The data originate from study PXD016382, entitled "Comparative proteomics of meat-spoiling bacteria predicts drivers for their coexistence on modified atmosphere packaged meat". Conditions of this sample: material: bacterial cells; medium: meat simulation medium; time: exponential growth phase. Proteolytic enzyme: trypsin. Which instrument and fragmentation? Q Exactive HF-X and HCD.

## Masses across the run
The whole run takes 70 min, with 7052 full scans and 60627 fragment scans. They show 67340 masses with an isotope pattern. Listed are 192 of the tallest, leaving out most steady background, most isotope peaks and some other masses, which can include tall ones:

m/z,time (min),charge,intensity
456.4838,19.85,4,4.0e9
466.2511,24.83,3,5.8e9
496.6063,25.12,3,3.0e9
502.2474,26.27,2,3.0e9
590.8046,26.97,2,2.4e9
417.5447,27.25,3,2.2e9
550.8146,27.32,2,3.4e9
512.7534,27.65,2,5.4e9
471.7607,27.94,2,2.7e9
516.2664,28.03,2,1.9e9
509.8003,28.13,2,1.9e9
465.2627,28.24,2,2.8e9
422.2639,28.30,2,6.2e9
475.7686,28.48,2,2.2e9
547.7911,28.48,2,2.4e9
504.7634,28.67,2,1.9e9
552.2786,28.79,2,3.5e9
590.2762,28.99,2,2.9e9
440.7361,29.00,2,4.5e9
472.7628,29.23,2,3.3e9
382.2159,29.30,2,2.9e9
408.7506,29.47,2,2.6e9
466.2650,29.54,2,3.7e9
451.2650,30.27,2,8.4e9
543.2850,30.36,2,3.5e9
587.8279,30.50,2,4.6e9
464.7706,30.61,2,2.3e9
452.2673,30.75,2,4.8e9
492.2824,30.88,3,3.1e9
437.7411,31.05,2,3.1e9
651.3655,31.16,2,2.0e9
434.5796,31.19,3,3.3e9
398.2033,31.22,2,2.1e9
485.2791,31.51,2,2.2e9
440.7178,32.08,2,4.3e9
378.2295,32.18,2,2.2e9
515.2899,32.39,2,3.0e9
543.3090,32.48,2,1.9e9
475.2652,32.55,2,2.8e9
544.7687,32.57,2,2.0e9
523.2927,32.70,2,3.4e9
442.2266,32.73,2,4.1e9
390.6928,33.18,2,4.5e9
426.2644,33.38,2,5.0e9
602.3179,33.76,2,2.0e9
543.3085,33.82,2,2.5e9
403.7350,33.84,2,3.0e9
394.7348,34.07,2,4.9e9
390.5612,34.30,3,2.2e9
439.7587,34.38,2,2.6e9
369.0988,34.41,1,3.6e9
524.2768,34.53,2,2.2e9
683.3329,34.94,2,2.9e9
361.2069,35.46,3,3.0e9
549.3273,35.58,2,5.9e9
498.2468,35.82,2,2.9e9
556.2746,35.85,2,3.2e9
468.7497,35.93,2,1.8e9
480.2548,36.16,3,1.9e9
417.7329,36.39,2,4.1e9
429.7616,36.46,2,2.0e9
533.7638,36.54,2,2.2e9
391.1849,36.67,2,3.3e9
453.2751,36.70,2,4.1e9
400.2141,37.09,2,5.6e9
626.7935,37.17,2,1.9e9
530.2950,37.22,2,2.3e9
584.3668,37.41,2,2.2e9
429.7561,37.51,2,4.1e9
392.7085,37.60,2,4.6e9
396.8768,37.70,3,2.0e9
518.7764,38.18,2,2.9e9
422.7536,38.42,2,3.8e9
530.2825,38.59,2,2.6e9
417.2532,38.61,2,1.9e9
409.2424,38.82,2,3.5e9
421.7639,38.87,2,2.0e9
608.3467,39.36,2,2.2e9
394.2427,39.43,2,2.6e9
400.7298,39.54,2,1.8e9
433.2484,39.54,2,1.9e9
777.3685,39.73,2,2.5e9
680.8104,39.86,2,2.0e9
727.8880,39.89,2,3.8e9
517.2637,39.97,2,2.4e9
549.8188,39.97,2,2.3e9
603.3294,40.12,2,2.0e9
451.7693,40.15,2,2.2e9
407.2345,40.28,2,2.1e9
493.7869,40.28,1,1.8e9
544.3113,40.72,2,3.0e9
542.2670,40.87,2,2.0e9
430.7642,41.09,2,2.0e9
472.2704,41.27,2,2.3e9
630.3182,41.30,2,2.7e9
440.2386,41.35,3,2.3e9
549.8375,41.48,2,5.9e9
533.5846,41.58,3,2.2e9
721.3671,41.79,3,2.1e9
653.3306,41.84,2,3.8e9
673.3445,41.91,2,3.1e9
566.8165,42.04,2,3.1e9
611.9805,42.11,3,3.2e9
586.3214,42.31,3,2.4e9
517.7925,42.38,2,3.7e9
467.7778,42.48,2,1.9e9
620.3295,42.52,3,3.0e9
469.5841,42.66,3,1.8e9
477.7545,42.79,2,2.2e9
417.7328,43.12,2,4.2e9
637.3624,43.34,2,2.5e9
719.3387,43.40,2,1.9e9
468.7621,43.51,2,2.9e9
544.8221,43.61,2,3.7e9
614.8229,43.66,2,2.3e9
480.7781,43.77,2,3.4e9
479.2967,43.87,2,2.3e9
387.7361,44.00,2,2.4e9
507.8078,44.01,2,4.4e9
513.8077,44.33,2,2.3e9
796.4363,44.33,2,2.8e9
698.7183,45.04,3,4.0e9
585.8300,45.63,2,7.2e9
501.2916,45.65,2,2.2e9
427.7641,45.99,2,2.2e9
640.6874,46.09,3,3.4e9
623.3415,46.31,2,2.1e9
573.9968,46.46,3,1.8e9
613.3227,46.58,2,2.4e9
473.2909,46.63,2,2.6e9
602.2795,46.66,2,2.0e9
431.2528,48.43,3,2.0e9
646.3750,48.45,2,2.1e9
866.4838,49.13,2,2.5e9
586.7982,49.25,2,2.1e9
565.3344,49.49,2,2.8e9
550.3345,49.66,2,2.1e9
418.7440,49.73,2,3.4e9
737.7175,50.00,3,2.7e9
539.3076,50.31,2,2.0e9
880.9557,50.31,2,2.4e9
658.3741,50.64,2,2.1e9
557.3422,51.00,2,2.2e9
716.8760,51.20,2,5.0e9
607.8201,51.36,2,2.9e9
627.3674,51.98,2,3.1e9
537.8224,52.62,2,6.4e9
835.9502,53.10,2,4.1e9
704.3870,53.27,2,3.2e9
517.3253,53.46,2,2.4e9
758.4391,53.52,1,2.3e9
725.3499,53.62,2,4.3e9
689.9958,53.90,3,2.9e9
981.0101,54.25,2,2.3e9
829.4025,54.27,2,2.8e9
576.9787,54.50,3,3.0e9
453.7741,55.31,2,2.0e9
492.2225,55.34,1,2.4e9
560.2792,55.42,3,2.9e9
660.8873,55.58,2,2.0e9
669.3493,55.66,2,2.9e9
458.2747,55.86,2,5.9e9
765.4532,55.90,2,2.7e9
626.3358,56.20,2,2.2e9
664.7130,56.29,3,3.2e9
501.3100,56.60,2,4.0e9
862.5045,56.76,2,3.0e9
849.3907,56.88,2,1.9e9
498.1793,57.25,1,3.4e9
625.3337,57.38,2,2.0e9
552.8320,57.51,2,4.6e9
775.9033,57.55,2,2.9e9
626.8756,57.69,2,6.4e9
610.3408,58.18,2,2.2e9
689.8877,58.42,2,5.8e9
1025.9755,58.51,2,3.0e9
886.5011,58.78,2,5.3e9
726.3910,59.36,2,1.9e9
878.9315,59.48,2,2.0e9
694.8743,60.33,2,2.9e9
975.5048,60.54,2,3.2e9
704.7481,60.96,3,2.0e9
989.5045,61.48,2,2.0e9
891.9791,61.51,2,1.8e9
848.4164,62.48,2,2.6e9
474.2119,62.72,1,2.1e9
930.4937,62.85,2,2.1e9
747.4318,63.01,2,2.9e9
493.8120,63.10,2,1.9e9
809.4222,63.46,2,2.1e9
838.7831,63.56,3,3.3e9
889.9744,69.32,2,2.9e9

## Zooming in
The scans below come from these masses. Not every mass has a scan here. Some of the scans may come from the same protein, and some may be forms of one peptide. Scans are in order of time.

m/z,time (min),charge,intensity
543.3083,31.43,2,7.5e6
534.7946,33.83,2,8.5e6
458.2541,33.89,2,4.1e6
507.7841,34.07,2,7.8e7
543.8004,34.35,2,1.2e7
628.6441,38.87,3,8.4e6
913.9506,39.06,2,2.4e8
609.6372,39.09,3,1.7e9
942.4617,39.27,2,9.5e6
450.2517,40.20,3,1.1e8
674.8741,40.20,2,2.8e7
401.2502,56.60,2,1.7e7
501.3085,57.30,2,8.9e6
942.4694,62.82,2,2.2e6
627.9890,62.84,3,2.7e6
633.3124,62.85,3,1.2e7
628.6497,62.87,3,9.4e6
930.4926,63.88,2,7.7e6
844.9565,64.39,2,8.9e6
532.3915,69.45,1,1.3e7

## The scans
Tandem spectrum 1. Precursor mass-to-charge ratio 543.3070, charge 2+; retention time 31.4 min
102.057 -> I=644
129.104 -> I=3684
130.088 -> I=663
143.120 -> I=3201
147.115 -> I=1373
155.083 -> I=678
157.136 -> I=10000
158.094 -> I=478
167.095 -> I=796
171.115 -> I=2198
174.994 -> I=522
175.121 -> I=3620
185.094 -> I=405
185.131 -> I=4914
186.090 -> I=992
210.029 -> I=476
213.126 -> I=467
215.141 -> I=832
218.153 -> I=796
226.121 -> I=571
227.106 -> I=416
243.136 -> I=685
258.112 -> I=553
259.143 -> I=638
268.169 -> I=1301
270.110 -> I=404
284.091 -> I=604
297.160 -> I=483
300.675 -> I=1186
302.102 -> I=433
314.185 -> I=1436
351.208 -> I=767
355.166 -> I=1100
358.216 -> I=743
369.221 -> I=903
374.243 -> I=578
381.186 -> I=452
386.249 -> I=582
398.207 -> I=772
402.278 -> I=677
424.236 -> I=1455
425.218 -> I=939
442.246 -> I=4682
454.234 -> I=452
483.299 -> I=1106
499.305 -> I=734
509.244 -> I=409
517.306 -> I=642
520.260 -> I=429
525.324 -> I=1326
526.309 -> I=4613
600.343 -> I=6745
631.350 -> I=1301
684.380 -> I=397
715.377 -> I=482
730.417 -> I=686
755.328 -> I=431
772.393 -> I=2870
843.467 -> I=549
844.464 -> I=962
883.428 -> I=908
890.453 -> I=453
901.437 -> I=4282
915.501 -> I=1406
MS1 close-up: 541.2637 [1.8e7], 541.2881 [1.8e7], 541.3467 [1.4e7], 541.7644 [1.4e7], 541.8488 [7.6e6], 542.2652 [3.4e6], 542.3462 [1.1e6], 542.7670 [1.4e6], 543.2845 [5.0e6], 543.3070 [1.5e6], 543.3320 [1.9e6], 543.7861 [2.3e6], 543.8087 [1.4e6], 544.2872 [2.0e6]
Candidate peptides:
- AVANVNDAIAK (0.99)
Marked peaks: 147.115: y1, 218.153: y2, 402.278: y4, 517.306: y5, 631.350: y6, 730.417: y7, 844.464: y8, 915.501: y9, 171.115: b2, 129.104: y1-18, 130.088: y1-17, 143.120: a2
Probable co-eluting peptide: ALEGDPEQVK (2+, m/z 543.28): 185.131: b2, 374.243: y3, 600.343: y5, 772.393: y7, 901.437: y8

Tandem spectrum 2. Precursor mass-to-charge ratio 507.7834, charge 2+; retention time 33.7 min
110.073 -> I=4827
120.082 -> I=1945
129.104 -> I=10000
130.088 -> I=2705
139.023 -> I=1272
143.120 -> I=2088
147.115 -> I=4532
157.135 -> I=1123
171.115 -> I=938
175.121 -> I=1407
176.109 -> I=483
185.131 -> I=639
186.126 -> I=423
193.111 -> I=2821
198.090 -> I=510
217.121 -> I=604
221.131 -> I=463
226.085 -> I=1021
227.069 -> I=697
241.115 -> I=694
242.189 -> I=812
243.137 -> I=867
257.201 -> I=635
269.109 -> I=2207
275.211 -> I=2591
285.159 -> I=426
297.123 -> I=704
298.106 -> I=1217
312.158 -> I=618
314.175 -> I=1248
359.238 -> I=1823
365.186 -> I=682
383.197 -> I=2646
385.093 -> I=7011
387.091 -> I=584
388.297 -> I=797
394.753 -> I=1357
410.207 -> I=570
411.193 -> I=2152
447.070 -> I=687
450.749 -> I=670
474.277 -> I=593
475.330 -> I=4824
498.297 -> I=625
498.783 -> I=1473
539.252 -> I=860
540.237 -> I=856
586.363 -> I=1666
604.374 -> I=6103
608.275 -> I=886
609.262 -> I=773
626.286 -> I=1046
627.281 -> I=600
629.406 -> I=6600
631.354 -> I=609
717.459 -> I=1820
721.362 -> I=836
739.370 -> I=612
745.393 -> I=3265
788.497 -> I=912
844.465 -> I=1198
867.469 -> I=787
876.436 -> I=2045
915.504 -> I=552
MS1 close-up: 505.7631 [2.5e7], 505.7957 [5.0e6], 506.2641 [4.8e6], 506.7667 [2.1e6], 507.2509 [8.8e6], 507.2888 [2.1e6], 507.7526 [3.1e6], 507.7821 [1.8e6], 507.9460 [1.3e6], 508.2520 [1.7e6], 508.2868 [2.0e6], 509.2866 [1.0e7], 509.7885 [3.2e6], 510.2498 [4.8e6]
Candidate peptides:
- VANVNDAIAK (0.50)
- something else (0.50)
Marked peaks: 147.115: y1, 631.354: y6, 844.465: y8, 915.504: y9, 171.115: b2, 285.159: b3, 129.104: y1-18, 130.088: y1-17, 143.120: a2, 498.783: precursor-18^2

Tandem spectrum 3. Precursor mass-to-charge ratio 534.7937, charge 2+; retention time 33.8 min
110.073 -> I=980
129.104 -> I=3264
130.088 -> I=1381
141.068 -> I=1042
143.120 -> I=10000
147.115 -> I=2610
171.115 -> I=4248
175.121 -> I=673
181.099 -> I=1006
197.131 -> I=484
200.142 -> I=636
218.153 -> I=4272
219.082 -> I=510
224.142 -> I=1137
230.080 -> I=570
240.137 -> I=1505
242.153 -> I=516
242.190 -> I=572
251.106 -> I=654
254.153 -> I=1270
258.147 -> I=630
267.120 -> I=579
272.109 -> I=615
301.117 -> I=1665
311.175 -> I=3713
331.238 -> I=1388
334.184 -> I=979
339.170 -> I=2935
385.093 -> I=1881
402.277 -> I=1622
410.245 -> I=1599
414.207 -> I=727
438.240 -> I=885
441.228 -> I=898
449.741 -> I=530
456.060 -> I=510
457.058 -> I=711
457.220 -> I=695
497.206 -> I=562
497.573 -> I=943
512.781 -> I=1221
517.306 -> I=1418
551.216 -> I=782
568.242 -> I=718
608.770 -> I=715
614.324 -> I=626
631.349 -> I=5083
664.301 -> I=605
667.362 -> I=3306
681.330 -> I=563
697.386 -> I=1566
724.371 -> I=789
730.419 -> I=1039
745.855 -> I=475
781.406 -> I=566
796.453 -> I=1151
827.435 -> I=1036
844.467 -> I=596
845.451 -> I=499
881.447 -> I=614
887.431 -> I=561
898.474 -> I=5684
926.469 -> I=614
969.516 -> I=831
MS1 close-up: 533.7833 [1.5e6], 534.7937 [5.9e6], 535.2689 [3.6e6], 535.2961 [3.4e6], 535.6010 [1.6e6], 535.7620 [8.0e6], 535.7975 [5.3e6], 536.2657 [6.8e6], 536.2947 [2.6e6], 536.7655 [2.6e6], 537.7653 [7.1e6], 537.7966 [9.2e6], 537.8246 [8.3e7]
Against scan 1, the neutral mass is about 17.03 Da lighter. The peaks in common include that scan's b2, y1, y2, y4, y5, y6 and y7. Moved by the same mass: scan 1's y8 to 827.435, y9 to 898.474.
Candidate peptides:
- AVAN[Ammonia-loss]VNDAIAK (0.75)
- something else (0.25)
Marked peaks: 147.115: y1, 218.153: y2, 331.238: y3, 402.277: y4, 517.306: y5, 631.349: y6, 730.419: y7, 827.435: y8, 898.474: y9, 449.741: y9^2, 171.115: b2, 242.153: b3, 339.170: b4, 438.240: b5, 129.104: y1-18, 130.088: y1-17, 200.142: y2-18, 614.324: y6-17, 881.447: y9-17, 441.228: y9-17^2, 224.142: b3-18, 143.120: a2, 311.175: a4, 410.245: a5, 230.080: internal-ND, 301.117: internal-NDA, 414.207: internal-NDAI

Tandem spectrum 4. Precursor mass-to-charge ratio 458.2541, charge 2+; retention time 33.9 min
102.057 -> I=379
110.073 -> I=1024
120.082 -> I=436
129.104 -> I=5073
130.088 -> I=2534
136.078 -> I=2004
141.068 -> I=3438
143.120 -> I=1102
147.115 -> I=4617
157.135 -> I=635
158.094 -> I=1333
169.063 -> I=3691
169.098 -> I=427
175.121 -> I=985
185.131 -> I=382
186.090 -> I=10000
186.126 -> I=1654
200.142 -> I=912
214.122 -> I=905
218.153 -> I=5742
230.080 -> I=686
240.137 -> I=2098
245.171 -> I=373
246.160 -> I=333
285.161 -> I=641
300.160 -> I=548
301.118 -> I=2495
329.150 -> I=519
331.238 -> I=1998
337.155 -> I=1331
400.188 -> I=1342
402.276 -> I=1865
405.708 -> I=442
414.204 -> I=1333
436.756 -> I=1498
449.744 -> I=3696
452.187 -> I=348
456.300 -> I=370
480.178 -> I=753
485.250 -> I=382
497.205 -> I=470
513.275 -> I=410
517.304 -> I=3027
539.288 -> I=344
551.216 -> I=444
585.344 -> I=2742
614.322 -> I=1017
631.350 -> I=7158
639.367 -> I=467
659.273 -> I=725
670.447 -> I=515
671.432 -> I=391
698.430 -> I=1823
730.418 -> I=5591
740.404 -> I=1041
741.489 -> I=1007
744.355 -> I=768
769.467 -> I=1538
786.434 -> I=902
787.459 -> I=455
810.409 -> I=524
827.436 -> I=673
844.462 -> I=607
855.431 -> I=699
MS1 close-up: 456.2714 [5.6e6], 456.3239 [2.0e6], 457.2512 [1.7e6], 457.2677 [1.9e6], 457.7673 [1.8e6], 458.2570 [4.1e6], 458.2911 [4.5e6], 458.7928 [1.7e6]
Against scan 1, this peptide measures about 170.11 Da lighter. Recurring here: that scan's y1, y2, y4, y5, y6, y7 and y8.
Candidate peptides:
- ANVNDAIAK (0.99)
Marked peaks: 147.115: y1, 218.153: y2, 331.238: y3, 402.276: y4, 517.304: y5, 631.350: y6, 730.418: y7, 844.462: y8, 186.090: b2, 285.161: b3, 129.104: y1-18, 130.088: y1-17, 200.142: y2-18, 614.322: y6-17, 827.436: y8-17, 169.063: b2-17, 497.205: b5-17, 158.094: a2, 449.744: precursor-17^2, 157.135: internal-AI-28, 185.131: internal-AI, 186.126: internal-NV-28, 214.122: internal-NV, 230.080: internal-ND, 300.160: internal-DAI, 301.118: internal-NDA, 329.150: internal-VND, 400.188: internal-VNDA, 414.204: internal-NDAI

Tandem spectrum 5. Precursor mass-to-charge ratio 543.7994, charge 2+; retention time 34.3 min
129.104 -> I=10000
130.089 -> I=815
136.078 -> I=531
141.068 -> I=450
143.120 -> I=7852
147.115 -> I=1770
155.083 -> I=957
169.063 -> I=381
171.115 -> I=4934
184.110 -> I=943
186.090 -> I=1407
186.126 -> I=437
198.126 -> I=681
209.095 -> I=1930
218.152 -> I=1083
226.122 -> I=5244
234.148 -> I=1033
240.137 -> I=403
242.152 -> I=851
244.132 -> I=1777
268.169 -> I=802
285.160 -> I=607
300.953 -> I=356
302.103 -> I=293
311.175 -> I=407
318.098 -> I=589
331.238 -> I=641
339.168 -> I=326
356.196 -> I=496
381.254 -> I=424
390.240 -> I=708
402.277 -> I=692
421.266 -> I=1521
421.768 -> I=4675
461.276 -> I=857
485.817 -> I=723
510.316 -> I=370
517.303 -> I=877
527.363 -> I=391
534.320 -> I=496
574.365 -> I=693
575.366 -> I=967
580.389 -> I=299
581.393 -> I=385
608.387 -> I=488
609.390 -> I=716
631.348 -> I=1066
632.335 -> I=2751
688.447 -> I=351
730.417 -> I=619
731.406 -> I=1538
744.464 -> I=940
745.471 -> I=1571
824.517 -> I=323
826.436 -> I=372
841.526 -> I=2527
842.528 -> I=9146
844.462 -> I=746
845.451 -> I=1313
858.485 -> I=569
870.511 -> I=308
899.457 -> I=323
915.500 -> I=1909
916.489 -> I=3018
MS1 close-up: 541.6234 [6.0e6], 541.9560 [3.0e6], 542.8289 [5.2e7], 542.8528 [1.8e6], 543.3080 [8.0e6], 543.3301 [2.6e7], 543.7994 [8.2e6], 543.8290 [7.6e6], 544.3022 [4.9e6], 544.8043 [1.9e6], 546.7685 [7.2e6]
Compared with scan 1, this peptide measures about 0.98 Da heavier. Recurring here: scan 1's b2, y1, y2, y4 and y5. Moved by the same mass: scan 1's y6 to 632.335, y7 to 731.406, y8 to 845.451, y9 to 916.489.
Candidate peptides:
- AVANVN[Deamidated]DAIAK (0.98)
Marked peaks: 147.115: y1, 218.152: y2, 331.238: y3, 402.277: y4, 517.303: y5, 632.335: y6, 731.406: y7, 845.451: y8, 916.489: y9, 171.115: b2, 242.152: b3, 356.196: b4, 129.104: y1-18, 130.089: y1-17, 899.457: y9-17, 339.168: b4-17, 143.120: a2, 285.160: internal-VAN, 302.103: internal-N[Deamidated]DA

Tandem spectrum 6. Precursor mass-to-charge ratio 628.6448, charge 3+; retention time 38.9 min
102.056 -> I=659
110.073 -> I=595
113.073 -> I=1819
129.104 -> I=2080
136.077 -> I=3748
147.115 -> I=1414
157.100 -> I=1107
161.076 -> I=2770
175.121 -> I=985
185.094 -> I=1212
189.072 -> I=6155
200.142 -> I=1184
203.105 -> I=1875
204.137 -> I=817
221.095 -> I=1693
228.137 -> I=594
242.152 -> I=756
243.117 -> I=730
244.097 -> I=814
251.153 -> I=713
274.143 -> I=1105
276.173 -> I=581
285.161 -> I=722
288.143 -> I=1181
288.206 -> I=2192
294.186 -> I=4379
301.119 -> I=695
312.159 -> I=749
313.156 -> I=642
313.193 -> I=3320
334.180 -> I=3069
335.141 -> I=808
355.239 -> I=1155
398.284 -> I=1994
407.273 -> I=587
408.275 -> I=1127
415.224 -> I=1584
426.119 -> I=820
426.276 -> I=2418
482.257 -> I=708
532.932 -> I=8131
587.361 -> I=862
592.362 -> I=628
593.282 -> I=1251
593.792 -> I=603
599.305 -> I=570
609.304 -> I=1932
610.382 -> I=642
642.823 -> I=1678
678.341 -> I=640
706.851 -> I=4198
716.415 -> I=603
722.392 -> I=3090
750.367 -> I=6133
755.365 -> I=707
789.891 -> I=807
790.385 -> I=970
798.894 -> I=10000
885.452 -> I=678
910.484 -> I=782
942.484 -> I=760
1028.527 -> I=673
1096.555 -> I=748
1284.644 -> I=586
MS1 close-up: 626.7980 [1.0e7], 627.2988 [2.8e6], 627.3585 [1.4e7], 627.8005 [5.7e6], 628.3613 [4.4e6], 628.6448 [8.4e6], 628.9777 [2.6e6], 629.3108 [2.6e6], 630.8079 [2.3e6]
Candidate peptides:
- GMVPSGASTGEH[Carbamidomethyl]EAVELR (0.75)
- something else (0.25)
Marked peaks: 175.121: y1, 288.206: y2, 587.361: y5, 294.186: y5^2, 910.484: y7, 1096.555: y9, 599.305: y10^2, 1284.644: y11, 642.823: y11^2, 678.341: y12^2, 706.851: y13^2, 750.367: y14^2, 798.894: y15^2, 532.932: y15^3, 189.072: b2, 288.143: b3, 789.891: y15-18^2, 790.385: y15-17^2, 161.076: a2, 313.156: internal-PSGA, 102.056: Imm-E, 110.073: Imm-H

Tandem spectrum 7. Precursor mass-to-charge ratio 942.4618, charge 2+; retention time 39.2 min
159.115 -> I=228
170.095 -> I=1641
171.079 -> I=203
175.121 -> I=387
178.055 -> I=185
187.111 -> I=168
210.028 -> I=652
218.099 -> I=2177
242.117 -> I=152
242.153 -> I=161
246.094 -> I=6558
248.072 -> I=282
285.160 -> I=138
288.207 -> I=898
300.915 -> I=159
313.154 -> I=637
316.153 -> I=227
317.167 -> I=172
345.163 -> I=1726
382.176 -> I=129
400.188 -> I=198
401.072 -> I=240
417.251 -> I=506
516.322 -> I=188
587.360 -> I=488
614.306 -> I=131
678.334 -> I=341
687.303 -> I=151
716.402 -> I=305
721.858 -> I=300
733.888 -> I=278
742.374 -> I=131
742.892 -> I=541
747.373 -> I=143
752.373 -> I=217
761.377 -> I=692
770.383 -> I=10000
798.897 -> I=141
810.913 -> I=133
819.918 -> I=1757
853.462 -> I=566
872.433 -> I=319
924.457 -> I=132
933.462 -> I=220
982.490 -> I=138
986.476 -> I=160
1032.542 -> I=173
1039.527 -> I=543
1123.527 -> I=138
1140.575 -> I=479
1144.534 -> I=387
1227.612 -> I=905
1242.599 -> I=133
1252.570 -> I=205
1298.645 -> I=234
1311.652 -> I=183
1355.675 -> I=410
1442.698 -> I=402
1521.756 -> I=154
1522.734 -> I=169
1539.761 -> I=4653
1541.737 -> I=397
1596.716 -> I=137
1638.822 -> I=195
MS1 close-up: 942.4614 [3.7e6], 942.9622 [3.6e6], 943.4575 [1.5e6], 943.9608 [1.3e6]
Candidate peptides:
- [Carbamidomethyl]-GMVPSGASTGEHEAVELR (0.70)
- something else (0.30)
Marked peaks: 175.121: y1, 288.207: y2, 417.251: y3, 516.322: y4, 587.360: y5, 716.402: y6, 853.462: y7, 1039.527: y9, 1140.575: y10, 1227.612: y11, 614.306: y11^2, 1298.645: y12, 1355.675: y13, 678.334: y13^2, 1442.698: y14, 721.858: y14^2, 1539.761: y15, 770.383: y15^2, 1638.822: y16, 819.918: y16^2, 246.094: b2, 345.163: b3, 1596.716: b16, 1521.756: y15-18, 1522.734: y15-17, 761.377: y15-18^2, 810.913: y16-18^2, 218.099: a2, 317.167: a3, 933.462: precursor-18^2, 242.117: internal-PSG, 313.154: internal-PSGA, 400.188: internal-PSGAS

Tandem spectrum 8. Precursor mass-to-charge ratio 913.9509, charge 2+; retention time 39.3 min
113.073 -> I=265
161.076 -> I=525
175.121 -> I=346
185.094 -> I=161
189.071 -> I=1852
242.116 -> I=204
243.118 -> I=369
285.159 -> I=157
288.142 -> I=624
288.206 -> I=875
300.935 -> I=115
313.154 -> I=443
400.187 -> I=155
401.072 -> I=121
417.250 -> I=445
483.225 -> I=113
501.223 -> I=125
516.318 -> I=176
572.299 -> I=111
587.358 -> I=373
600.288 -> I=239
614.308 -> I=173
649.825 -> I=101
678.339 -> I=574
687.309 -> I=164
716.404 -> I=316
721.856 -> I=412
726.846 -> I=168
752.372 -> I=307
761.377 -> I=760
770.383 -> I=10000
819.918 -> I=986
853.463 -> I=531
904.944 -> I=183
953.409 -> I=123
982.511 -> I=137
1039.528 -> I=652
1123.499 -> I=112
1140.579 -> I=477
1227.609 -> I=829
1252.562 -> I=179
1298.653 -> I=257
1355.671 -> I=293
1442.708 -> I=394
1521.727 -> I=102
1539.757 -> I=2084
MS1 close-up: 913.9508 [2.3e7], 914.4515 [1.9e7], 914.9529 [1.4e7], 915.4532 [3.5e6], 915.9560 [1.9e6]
Candidate peptides:
- GMVPSGASTGEHEAVELR (0.99)
Marked peaks: 175.121: y1, 288.206: y2, 417.250: y3, 516.318: y4, 587.358: y5, 716.404: y6, 853.463: y7, 982.511: y8, 1039.528: y9, 1140.579: y10, 1227.609: y11, 614.308: y11^2, 1298.653: y12, 649.825: y12^2, 1355.671: y13, 678.339: y13^2, 1442.708: y14, 721.856: y14^2, 1539.757: y15, 770.383: y15^2, 819.918: y16^2, 189.071: b2, 288.142: b3, 600.288: b7, 761.377: y15-18^2, 161.076: a2, 904.944: precursor-18^2, 185.094: internal-PS, 242.116: internal-PSG, 313.154: internal-PSGA, 400.187: internal-PSGAS

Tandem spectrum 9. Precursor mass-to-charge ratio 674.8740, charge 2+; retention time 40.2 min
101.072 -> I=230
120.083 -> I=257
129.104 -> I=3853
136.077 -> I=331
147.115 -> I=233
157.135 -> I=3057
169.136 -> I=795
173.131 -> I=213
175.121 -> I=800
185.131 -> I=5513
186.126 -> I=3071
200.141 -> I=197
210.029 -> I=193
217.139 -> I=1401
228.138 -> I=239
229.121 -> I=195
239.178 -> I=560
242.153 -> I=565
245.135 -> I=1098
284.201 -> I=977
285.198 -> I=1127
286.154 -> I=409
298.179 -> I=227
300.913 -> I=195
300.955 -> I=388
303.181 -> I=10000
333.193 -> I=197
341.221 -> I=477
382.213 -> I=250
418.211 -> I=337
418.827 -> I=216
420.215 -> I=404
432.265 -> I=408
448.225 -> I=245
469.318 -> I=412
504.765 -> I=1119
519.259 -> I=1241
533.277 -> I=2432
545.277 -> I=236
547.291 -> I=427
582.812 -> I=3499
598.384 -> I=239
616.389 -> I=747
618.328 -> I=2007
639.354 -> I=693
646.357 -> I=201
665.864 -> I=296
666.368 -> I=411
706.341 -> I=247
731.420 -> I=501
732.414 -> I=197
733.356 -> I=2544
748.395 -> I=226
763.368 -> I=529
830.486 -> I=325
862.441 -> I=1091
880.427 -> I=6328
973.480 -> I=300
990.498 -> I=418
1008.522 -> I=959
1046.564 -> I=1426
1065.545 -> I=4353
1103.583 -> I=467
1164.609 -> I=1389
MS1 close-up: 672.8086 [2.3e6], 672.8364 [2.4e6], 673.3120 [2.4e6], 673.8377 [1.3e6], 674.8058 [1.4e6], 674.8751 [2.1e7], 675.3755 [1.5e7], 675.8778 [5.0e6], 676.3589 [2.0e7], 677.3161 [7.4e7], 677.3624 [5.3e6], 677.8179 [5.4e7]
Candidate peptides:
- ALVGKFDVTDQR (0.99)
Marked peaks: 175.121: y1, 303.181: y2, 418.211: y3, 519.259: y4, 618.328: y5, 733.356: y6, 880.427: y7, 1008.522: y8, 504.765: y8^2, 1065.545: y9, 533.277: y9^2, 1164.609: y10, 582.812: y10^2, 639.354: y11^2, 185.131: b2, 284.201: b3, 341.221: b4, 469.318: b5, 616.389: b6, 731.420: b7, 830.486: b8, 1046.564: b10, 286.154: y2-17, 598.384: b6-18, 157.135: a2, 665.864: precursor-18^2, 186.126: internal-GK, 285.198: internal-VGK, 432.265: internal-VGKF, 448.225: internal-GKFD, 101.072: Imm-Q, 120.083: Imm-F, 666.368: precursor-18^2+i
Probable co-eluting peptide: LMLQNSQLSADK (2+, m/z 674.36): 147.115: y1, 245.135: b2, 420.215: y4, 748.395: y7, 862.441: y8, 990.498: y9, 1103.583: y10

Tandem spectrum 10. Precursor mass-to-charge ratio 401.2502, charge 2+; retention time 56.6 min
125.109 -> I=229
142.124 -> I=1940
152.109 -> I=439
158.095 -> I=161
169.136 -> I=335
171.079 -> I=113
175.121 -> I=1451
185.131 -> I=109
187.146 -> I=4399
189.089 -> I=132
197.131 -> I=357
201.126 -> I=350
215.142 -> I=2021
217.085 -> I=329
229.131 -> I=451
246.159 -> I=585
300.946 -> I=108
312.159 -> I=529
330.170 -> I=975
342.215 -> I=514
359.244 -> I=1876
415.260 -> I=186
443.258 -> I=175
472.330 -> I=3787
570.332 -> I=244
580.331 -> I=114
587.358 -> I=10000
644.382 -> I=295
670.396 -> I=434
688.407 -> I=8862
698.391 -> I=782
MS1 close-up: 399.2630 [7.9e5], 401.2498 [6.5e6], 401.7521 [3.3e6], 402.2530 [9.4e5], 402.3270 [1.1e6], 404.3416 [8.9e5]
Candidate peptides:
- ITDIIAR (0.50)
- ITDILAR (0.50)
Mass alone cannot separate the I and L versions.
Marked peaks (top candidate): 175.121: y1, 246.159: y2, 359.244: y3, 472.330: y4, 587.358: y5, 688.407: y6, 215.142: b2, 330.170: b3, 443.258: b4, 158.095: y1-17, 229.131: y2-17, 342.215: y3-17, 570.332: y5-17, 670.396: y6-18, 197.131: b2-18, 312.159: b3-18, 187.146: a2, 415.260: a4, 185.131: internal-IA, 189.089: internal-TD-28, 217.085: internal-TD

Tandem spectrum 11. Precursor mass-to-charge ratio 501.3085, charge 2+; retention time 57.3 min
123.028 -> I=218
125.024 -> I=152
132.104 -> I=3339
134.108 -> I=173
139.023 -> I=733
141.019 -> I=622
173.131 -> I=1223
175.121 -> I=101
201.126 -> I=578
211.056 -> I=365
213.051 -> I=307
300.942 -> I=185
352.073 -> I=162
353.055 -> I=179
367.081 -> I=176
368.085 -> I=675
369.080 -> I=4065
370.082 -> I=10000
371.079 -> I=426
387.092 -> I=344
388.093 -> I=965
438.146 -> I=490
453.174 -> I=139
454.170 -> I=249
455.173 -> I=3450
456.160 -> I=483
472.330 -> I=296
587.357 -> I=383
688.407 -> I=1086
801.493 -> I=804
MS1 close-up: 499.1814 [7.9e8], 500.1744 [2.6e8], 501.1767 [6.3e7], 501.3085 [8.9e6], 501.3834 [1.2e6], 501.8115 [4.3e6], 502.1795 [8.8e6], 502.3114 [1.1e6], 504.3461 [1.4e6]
Candidate peptides:
- SLITDIIAR (0.90)
Marked peaks: 175.121: y1, 472.330: y4, 587.357: y5, 688.407: y6, 801.493: y7, 201.126: b2, 173.131: a2

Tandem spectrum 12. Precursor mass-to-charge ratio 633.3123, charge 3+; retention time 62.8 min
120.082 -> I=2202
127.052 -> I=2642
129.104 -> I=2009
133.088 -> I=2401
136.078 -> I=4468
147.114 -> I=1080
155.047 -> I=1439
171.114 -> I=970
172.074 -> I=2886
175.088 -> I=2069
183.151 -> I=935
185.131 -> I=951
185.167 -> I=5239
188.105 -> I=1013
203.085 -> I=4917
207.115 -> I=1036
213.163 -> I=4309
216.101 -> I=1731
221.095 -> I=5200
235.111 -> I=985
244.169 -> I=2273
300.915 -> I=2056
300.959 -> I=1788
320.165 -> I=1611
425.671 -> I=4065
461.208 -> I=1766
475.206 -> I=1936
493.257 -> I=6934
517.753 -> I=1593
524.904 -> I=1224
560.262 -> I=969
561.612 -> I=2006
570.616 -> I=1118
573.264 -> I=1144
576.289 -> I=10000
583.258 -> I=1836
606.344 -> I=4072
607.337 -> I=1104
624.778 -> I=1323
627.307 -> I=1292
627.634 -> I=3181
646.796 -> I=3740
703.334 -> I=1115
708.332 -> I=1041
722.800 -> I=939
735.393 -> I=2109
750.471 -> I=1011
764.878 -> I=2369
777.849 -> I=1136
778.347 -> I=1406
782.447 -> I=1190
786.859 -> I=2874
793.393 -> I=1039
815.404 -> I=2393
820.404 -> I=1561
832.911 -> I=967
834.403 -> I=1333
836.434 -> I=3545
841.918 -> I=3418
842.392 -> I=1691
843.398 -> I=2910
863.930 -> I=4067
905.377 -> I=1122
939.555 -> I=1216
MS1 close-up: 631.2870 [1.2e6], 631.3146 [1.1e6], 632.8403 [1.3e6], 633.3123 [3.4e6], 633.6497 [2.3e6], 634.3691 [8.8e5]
Candidate peptides:
- GNPTLEAEVITELGGFGR with a calcium ion in place of two protons (+37.947 Da); the site is not settled (0.40)
- something else (0.60)
Marked peaks: 493.257: y5, 606.344: y6, 735.393: y7, 836.434: y8, 708.332: y13^2, 764.878: y14^2, 815.404: y15^2, 863.930: y16^2, 576.289: y16^3, 172.074: b2, 155.047: b2-17, 627.307: precursor-18^3, 627.634: precursor-17^3, 120.082: Imm-F

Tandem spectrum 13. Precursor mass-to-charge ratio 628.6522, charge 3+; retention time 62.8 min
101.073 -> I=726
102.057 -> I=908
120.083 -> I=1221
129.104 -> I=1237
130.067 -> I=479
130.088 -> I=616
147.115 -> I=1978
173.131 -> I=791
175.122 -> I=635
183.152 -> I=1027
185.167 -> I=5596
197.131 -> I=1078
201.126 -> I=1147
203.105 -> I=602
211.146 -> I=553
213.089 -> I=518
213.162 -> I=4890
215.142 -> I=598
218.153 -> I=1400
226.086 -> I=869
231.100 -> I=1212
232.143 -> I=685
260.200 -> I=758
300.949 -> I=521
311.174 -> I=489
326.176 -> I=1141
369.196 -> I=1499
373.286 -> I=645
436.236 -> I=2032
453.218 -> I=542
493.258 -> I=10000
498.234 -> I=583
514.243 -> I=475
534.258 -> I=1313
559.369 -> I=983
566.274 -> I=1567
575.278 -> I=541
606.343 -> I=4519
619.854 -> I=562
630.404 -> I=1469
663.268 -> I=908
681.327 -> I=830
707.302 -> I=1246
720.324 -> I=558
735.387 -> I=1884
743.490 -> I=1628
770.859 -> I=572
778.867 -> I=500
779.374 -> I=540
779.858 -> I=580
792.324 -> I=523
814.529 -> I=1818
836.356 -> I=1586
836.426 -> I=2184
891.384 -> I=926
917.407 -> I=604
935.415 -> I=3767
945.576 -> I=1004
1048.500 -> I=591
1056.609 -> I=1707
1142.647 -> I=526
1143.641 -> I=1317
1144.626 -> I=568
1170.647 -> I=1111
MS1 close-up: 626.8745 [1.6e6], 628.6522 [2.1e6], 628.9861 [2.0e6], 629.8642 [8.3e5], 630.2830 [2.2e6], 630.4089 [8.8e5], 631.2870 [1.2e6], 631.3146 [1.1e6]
Candidate peptides:
- GNPTLEAEVITELGGFGR, carrying an aluminium ion in place of three protons (+23.958 Da) at an undetermined site (0.90)
Marked peaks: 175.122: y1, 232.143: y2, 436.236: y4, 493.258: y5, 606.343: y6, 735.387: y7, 707.302: b7, 935.415: b9, 1048.500: b10, 917.407: b9-18, 102.057: Imm-E, 120.083: Imm-F

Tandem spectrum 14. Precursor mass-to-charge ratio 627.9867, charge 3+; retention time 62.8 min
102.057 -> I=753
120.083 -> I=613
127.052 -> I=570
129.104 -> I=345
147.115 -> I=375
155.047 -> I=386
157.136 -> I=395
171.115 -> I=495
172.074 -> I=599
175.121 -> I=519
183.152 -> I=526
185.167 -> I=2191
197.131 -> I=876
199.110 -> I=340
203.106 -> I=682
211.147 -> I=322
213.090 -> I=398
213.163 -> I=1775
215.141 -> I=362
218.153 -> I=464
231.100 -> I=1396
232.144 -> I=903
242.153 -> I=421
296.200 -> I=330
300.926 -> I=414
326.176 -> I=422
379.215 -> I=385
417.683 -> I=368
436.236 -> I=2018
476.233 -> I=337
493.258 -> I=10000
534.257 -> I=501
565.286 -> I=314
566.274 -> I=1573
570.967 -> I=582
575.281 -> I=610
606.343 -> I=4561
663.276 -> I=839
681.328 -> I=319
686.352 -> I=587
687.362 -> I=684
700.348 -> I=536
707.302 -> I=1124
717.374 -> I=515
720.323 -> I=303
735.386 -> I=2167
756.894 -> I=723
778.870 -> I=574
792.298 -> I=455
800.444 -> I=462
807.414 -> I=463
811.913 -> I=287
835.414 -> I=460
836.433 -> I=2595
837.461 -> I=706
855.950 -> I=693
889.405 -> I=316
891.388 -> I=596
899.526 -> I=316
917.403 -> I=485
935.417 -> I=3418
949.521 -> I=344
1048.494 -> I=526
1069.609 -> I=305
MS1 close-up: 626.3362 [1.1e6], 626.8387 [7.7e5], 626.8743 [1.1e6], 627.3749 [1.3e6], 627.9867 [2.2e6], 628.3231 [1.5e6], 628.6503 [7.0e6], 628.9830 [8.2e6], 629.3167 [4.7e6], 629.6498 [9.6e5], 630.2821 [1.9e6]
Against scan 13, the neutral mass is about 2.00 Da lighter. Shared peaks include that scan's y1, y2, y4, y5, y6 and y7.
Candidate peptides:
- GNPTLEAEVITELGGFGR plus a sodium ion in place of a proton (+21.982 Da), site not determined (0.90)
Marked peaks: 175.121: y1, 232.144: y2, 379.215: y3, 436.236: y4, 493.258: y5, 606.343: y6, 735.386: y7, 836.433: y8, 949.521: y9, 700.348: y13^2, 756.894: y14^2, 807.414: y15^2, 855.950: y16^2, 570.967: y16^3, 172.074: b2, 476.233: y5-17, 717.374: y7-18, 155.047: b2-17, 171.115: internal-LG, 185.167: internal-VI-28, 197.131: internal-TL-18, 199.110: internal-PT, 203.106: internal-TE-28, 213.090: internal-TE-18, 213.163: internal-VI, 215.141: internal-TL, 231.100: internal-TE, 102.057: Imm-E, 120.083: Imm-F

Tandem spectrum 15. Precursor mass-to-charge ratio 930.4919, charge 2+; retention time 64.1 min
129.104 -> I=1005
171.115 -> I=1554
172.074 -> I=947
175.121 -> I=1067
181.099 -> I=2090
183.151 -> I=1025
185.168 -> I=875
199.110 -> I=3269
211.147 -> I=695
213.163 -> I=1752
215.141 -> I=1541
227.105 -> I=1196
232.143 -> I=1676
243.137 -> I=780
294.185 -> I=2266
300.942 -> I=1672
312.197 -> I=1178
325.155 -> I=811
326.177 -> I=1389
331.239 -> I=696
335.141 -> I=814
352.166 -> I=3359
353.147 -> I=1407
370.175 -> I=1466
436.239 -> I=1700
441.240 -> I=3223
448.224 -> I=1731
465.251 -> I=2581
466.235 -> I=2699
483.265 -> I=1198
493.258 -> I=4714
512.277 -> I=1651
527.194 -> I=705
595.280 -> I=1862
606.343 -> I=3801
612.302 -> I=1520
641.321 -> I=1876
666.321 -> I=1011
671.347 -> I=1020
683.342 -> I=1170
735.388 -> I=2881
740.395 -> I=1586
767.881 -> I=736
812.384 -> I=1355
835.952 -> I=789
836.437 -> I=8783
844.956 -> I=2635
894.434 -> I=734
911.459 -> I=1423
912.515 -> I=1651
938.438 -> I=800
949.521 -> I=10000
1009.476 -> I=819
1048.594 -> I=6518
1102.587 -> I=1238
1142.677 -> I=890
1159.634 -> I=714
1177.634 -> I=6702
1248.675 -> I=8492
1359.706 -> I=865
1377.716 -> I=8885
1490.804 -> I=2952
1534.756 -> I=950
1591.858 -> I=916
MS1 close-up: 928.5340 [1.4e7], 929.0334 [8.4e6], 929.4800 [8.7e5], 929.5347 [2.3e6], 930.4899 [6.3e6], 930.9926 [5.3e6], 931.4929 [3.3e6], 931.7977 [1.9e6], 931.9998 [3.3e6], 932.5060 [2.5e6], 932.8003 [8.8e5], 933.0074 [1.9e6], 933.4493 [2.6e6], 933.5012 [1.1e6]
Relative to scan 14, the neutral mass is about 21.97 Da lighter. Shared peaks include that scan's y1, y2, y4, y5, y6, y7, y8 and y9. Shifted by that mass, divided by the ion's charge: scan 14's y16^2 to 844.956.
Candidate peptides:
- GNPTLEAEVITELGGFGR (0.99)
Marked peaks: 175.121: y1, 232.143: y2, 436.239: y4, 493.258: y5, 606.343: y6, 735.388: y7, 836.437: y8, 949.521: y9, 1048.594: y10, 1177.634: y11, 1248.675: y12, 1377.716: y13, 1490.804: y14, 1591.858: y15, 844.956: y16^2, 172.074: b2, 370.175: b4, 483.265: b5, 612.302: b6, 683.342: b7, 812.384: b8, 911.459: b9, 1159.634: y11-18, 1359.706: y13-18, 835.952: y16-18^2, 352.166: b4-18, 353.147: b4-17, 465.251: b5-18, 466.235: b5-17, 595.280: b6-17, 666.321: b7-17, 894.434: b9-17, 171.115: internal-LG, 181.099: internal-PT-18, 185.168: internal-VI-28, 199.110: internal-PT, 213.163: internal-VI, 215.141: internal-TL, 243.137: internal-LE, 294.185: internal-PTL-18, 312.197: internal-PTL, 441.240: internal-PTLE, 512.277: internal-PTLEA, 641.321: internal-PTLEAE

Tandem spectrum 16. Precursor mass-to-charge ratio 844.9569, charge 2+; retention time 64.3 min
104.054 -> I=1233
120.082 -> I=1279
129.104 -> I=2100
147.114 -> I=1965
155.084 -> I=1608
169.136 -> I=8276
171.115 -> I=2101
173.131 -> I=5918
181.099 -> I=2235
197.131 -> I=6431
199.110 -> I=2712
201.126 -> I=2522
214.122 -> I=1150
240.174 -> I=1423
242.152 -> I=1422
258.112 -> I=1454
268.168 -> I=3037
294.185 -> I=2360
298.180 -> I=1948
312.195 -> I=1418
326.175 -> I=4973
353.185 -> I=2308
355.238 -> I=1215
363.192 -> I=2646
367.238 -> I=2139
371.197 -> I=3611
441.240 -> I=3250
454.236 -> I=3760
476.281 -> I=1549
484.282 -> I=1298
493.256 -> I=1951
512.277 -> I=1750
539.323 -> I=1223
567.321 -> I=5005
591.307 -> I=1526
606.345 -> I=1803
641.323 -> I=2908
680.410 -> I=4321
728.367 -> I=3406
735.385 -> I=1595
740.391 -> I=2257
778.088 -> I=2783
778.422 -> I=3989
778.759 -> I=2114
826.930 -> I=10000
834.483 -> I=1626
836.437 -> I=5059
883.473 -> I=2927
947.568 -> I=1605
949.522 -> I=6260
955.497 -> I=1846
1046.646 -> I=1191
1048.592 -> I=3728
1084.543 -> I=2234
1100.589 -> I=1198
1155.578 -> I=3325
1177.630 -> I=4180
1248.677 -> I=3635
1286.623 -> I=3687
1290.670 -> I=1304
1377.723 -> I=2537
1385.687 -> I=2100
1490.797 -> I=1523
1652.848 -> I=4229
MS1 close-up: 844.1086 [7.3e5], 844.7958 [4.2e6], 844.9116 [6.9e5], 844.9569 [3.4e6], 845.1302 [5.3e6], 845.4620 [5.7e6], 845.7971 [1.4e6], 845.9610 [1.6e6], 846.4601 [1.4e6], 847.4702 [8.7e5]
Against scan 15, this peptide measures about 171.07 Da lighter. Recurring here: that scan's y7, y8, y9, y10, y11, y12, y13 and y14. Shifted by that mass: that scan's b4 to 199.110 (b2 here), b5 to 312.195 (b3 here), b6 to 441.240 (b4 here), b7 to 512.277 (b5 here), b8 to 641.323 (b6 here).
Candidate peptides:
- PTLEAEVITELGGFGR (0.99)
Marked peaks: 493.256: y5, 606.345: y6, 735.385: y7, 836.437: y8, 949.522: y9, 1048.592: y10, 1177.630: y11, 1248.677: y12, 1377.723: y13, 1490.797: y14, 199.110: b2, 312.195: b3, 441.240: b4, 512.277: b5, 641.323: b6, 740.391: b7, 181.099: b2-18, 294.185: b3-18, 171.115: a2, 484.282: a5, 120.082: Imm-F

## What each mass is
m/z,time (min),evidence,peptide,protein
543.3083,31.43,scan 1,AVANVNDAIAK,eno
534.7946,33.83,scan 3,AVAN[Ammonia-loss]VNDAIAK (uncertain),"eno, if the peptide is right"
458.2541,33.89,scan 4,ANVNDAIAK,eno
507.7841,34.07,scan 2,VANVNDAIAK (only a guess),"eno, if the peptide is right"
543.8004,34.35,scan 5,AVANVN[Deamidated]DAIAK,eno
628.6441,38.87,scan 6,GMVPSGASTGEH[Carbamidomethyl]EAVELR (uncertain),"eno, if the peptide is right"
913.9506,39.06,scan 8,GMVPSGASTGEHEAVELR,eno
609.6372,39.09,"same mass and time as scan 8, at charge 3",GMVPSGASTGEHEAVELR,eno
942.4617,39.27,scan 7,[Carbamidomethyl]-GMVPSGASTGEHEAVELR (uncertain),"eno, if the peptide is right"
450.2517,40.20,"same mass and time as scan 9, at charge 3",ALVGKFDVTDQR,eno
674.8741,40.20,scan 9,ALVGKFDVTDQR,eno
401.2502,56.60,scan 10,ITDIIAR (I or L uncertain),eno
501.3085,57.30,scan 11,SLITDIIAR,eno
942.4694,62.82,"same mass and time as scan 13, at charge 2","GNPTLEAEVITELGGFGR and an aluminium ion in place of three protons (+23.958 Da), position not fixed by the fragments",eno
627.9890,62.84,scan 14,GNPTLEAEVITELGGFGR + a sodium ion in place of a proton (+21.982 Da) (site open),eno
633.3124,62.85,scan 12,"GNPTLEAEVITELGGFGR, carrying a calcium ion in place of two protons (+37.947 Da) at an undetermined site (only a guess)","eno, if the peptide is right"
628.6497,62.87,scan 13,"GNPTLEAEVITELGGFGR and an aluminium ion in place of three protons (+23.958 Da), position not fixed by the fragments",eno
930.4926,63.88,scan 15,GNPTLEAEVITELGGFGR,eno
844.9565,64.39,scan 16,PTLEAEVITELGGFGR,eno
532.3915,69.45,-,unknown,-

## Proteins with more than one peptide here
- Scans 1, 4, 5, 8, 9, 10, 11, 13, 14, 15 and 16: 8 peptides of Enolase (eno, A0AB35G0D6). These scans cover residues 2-10, 17-52 and 67-89 of its 441 residues. Scans 2, 3, 6, 7 and 12 may belong here too.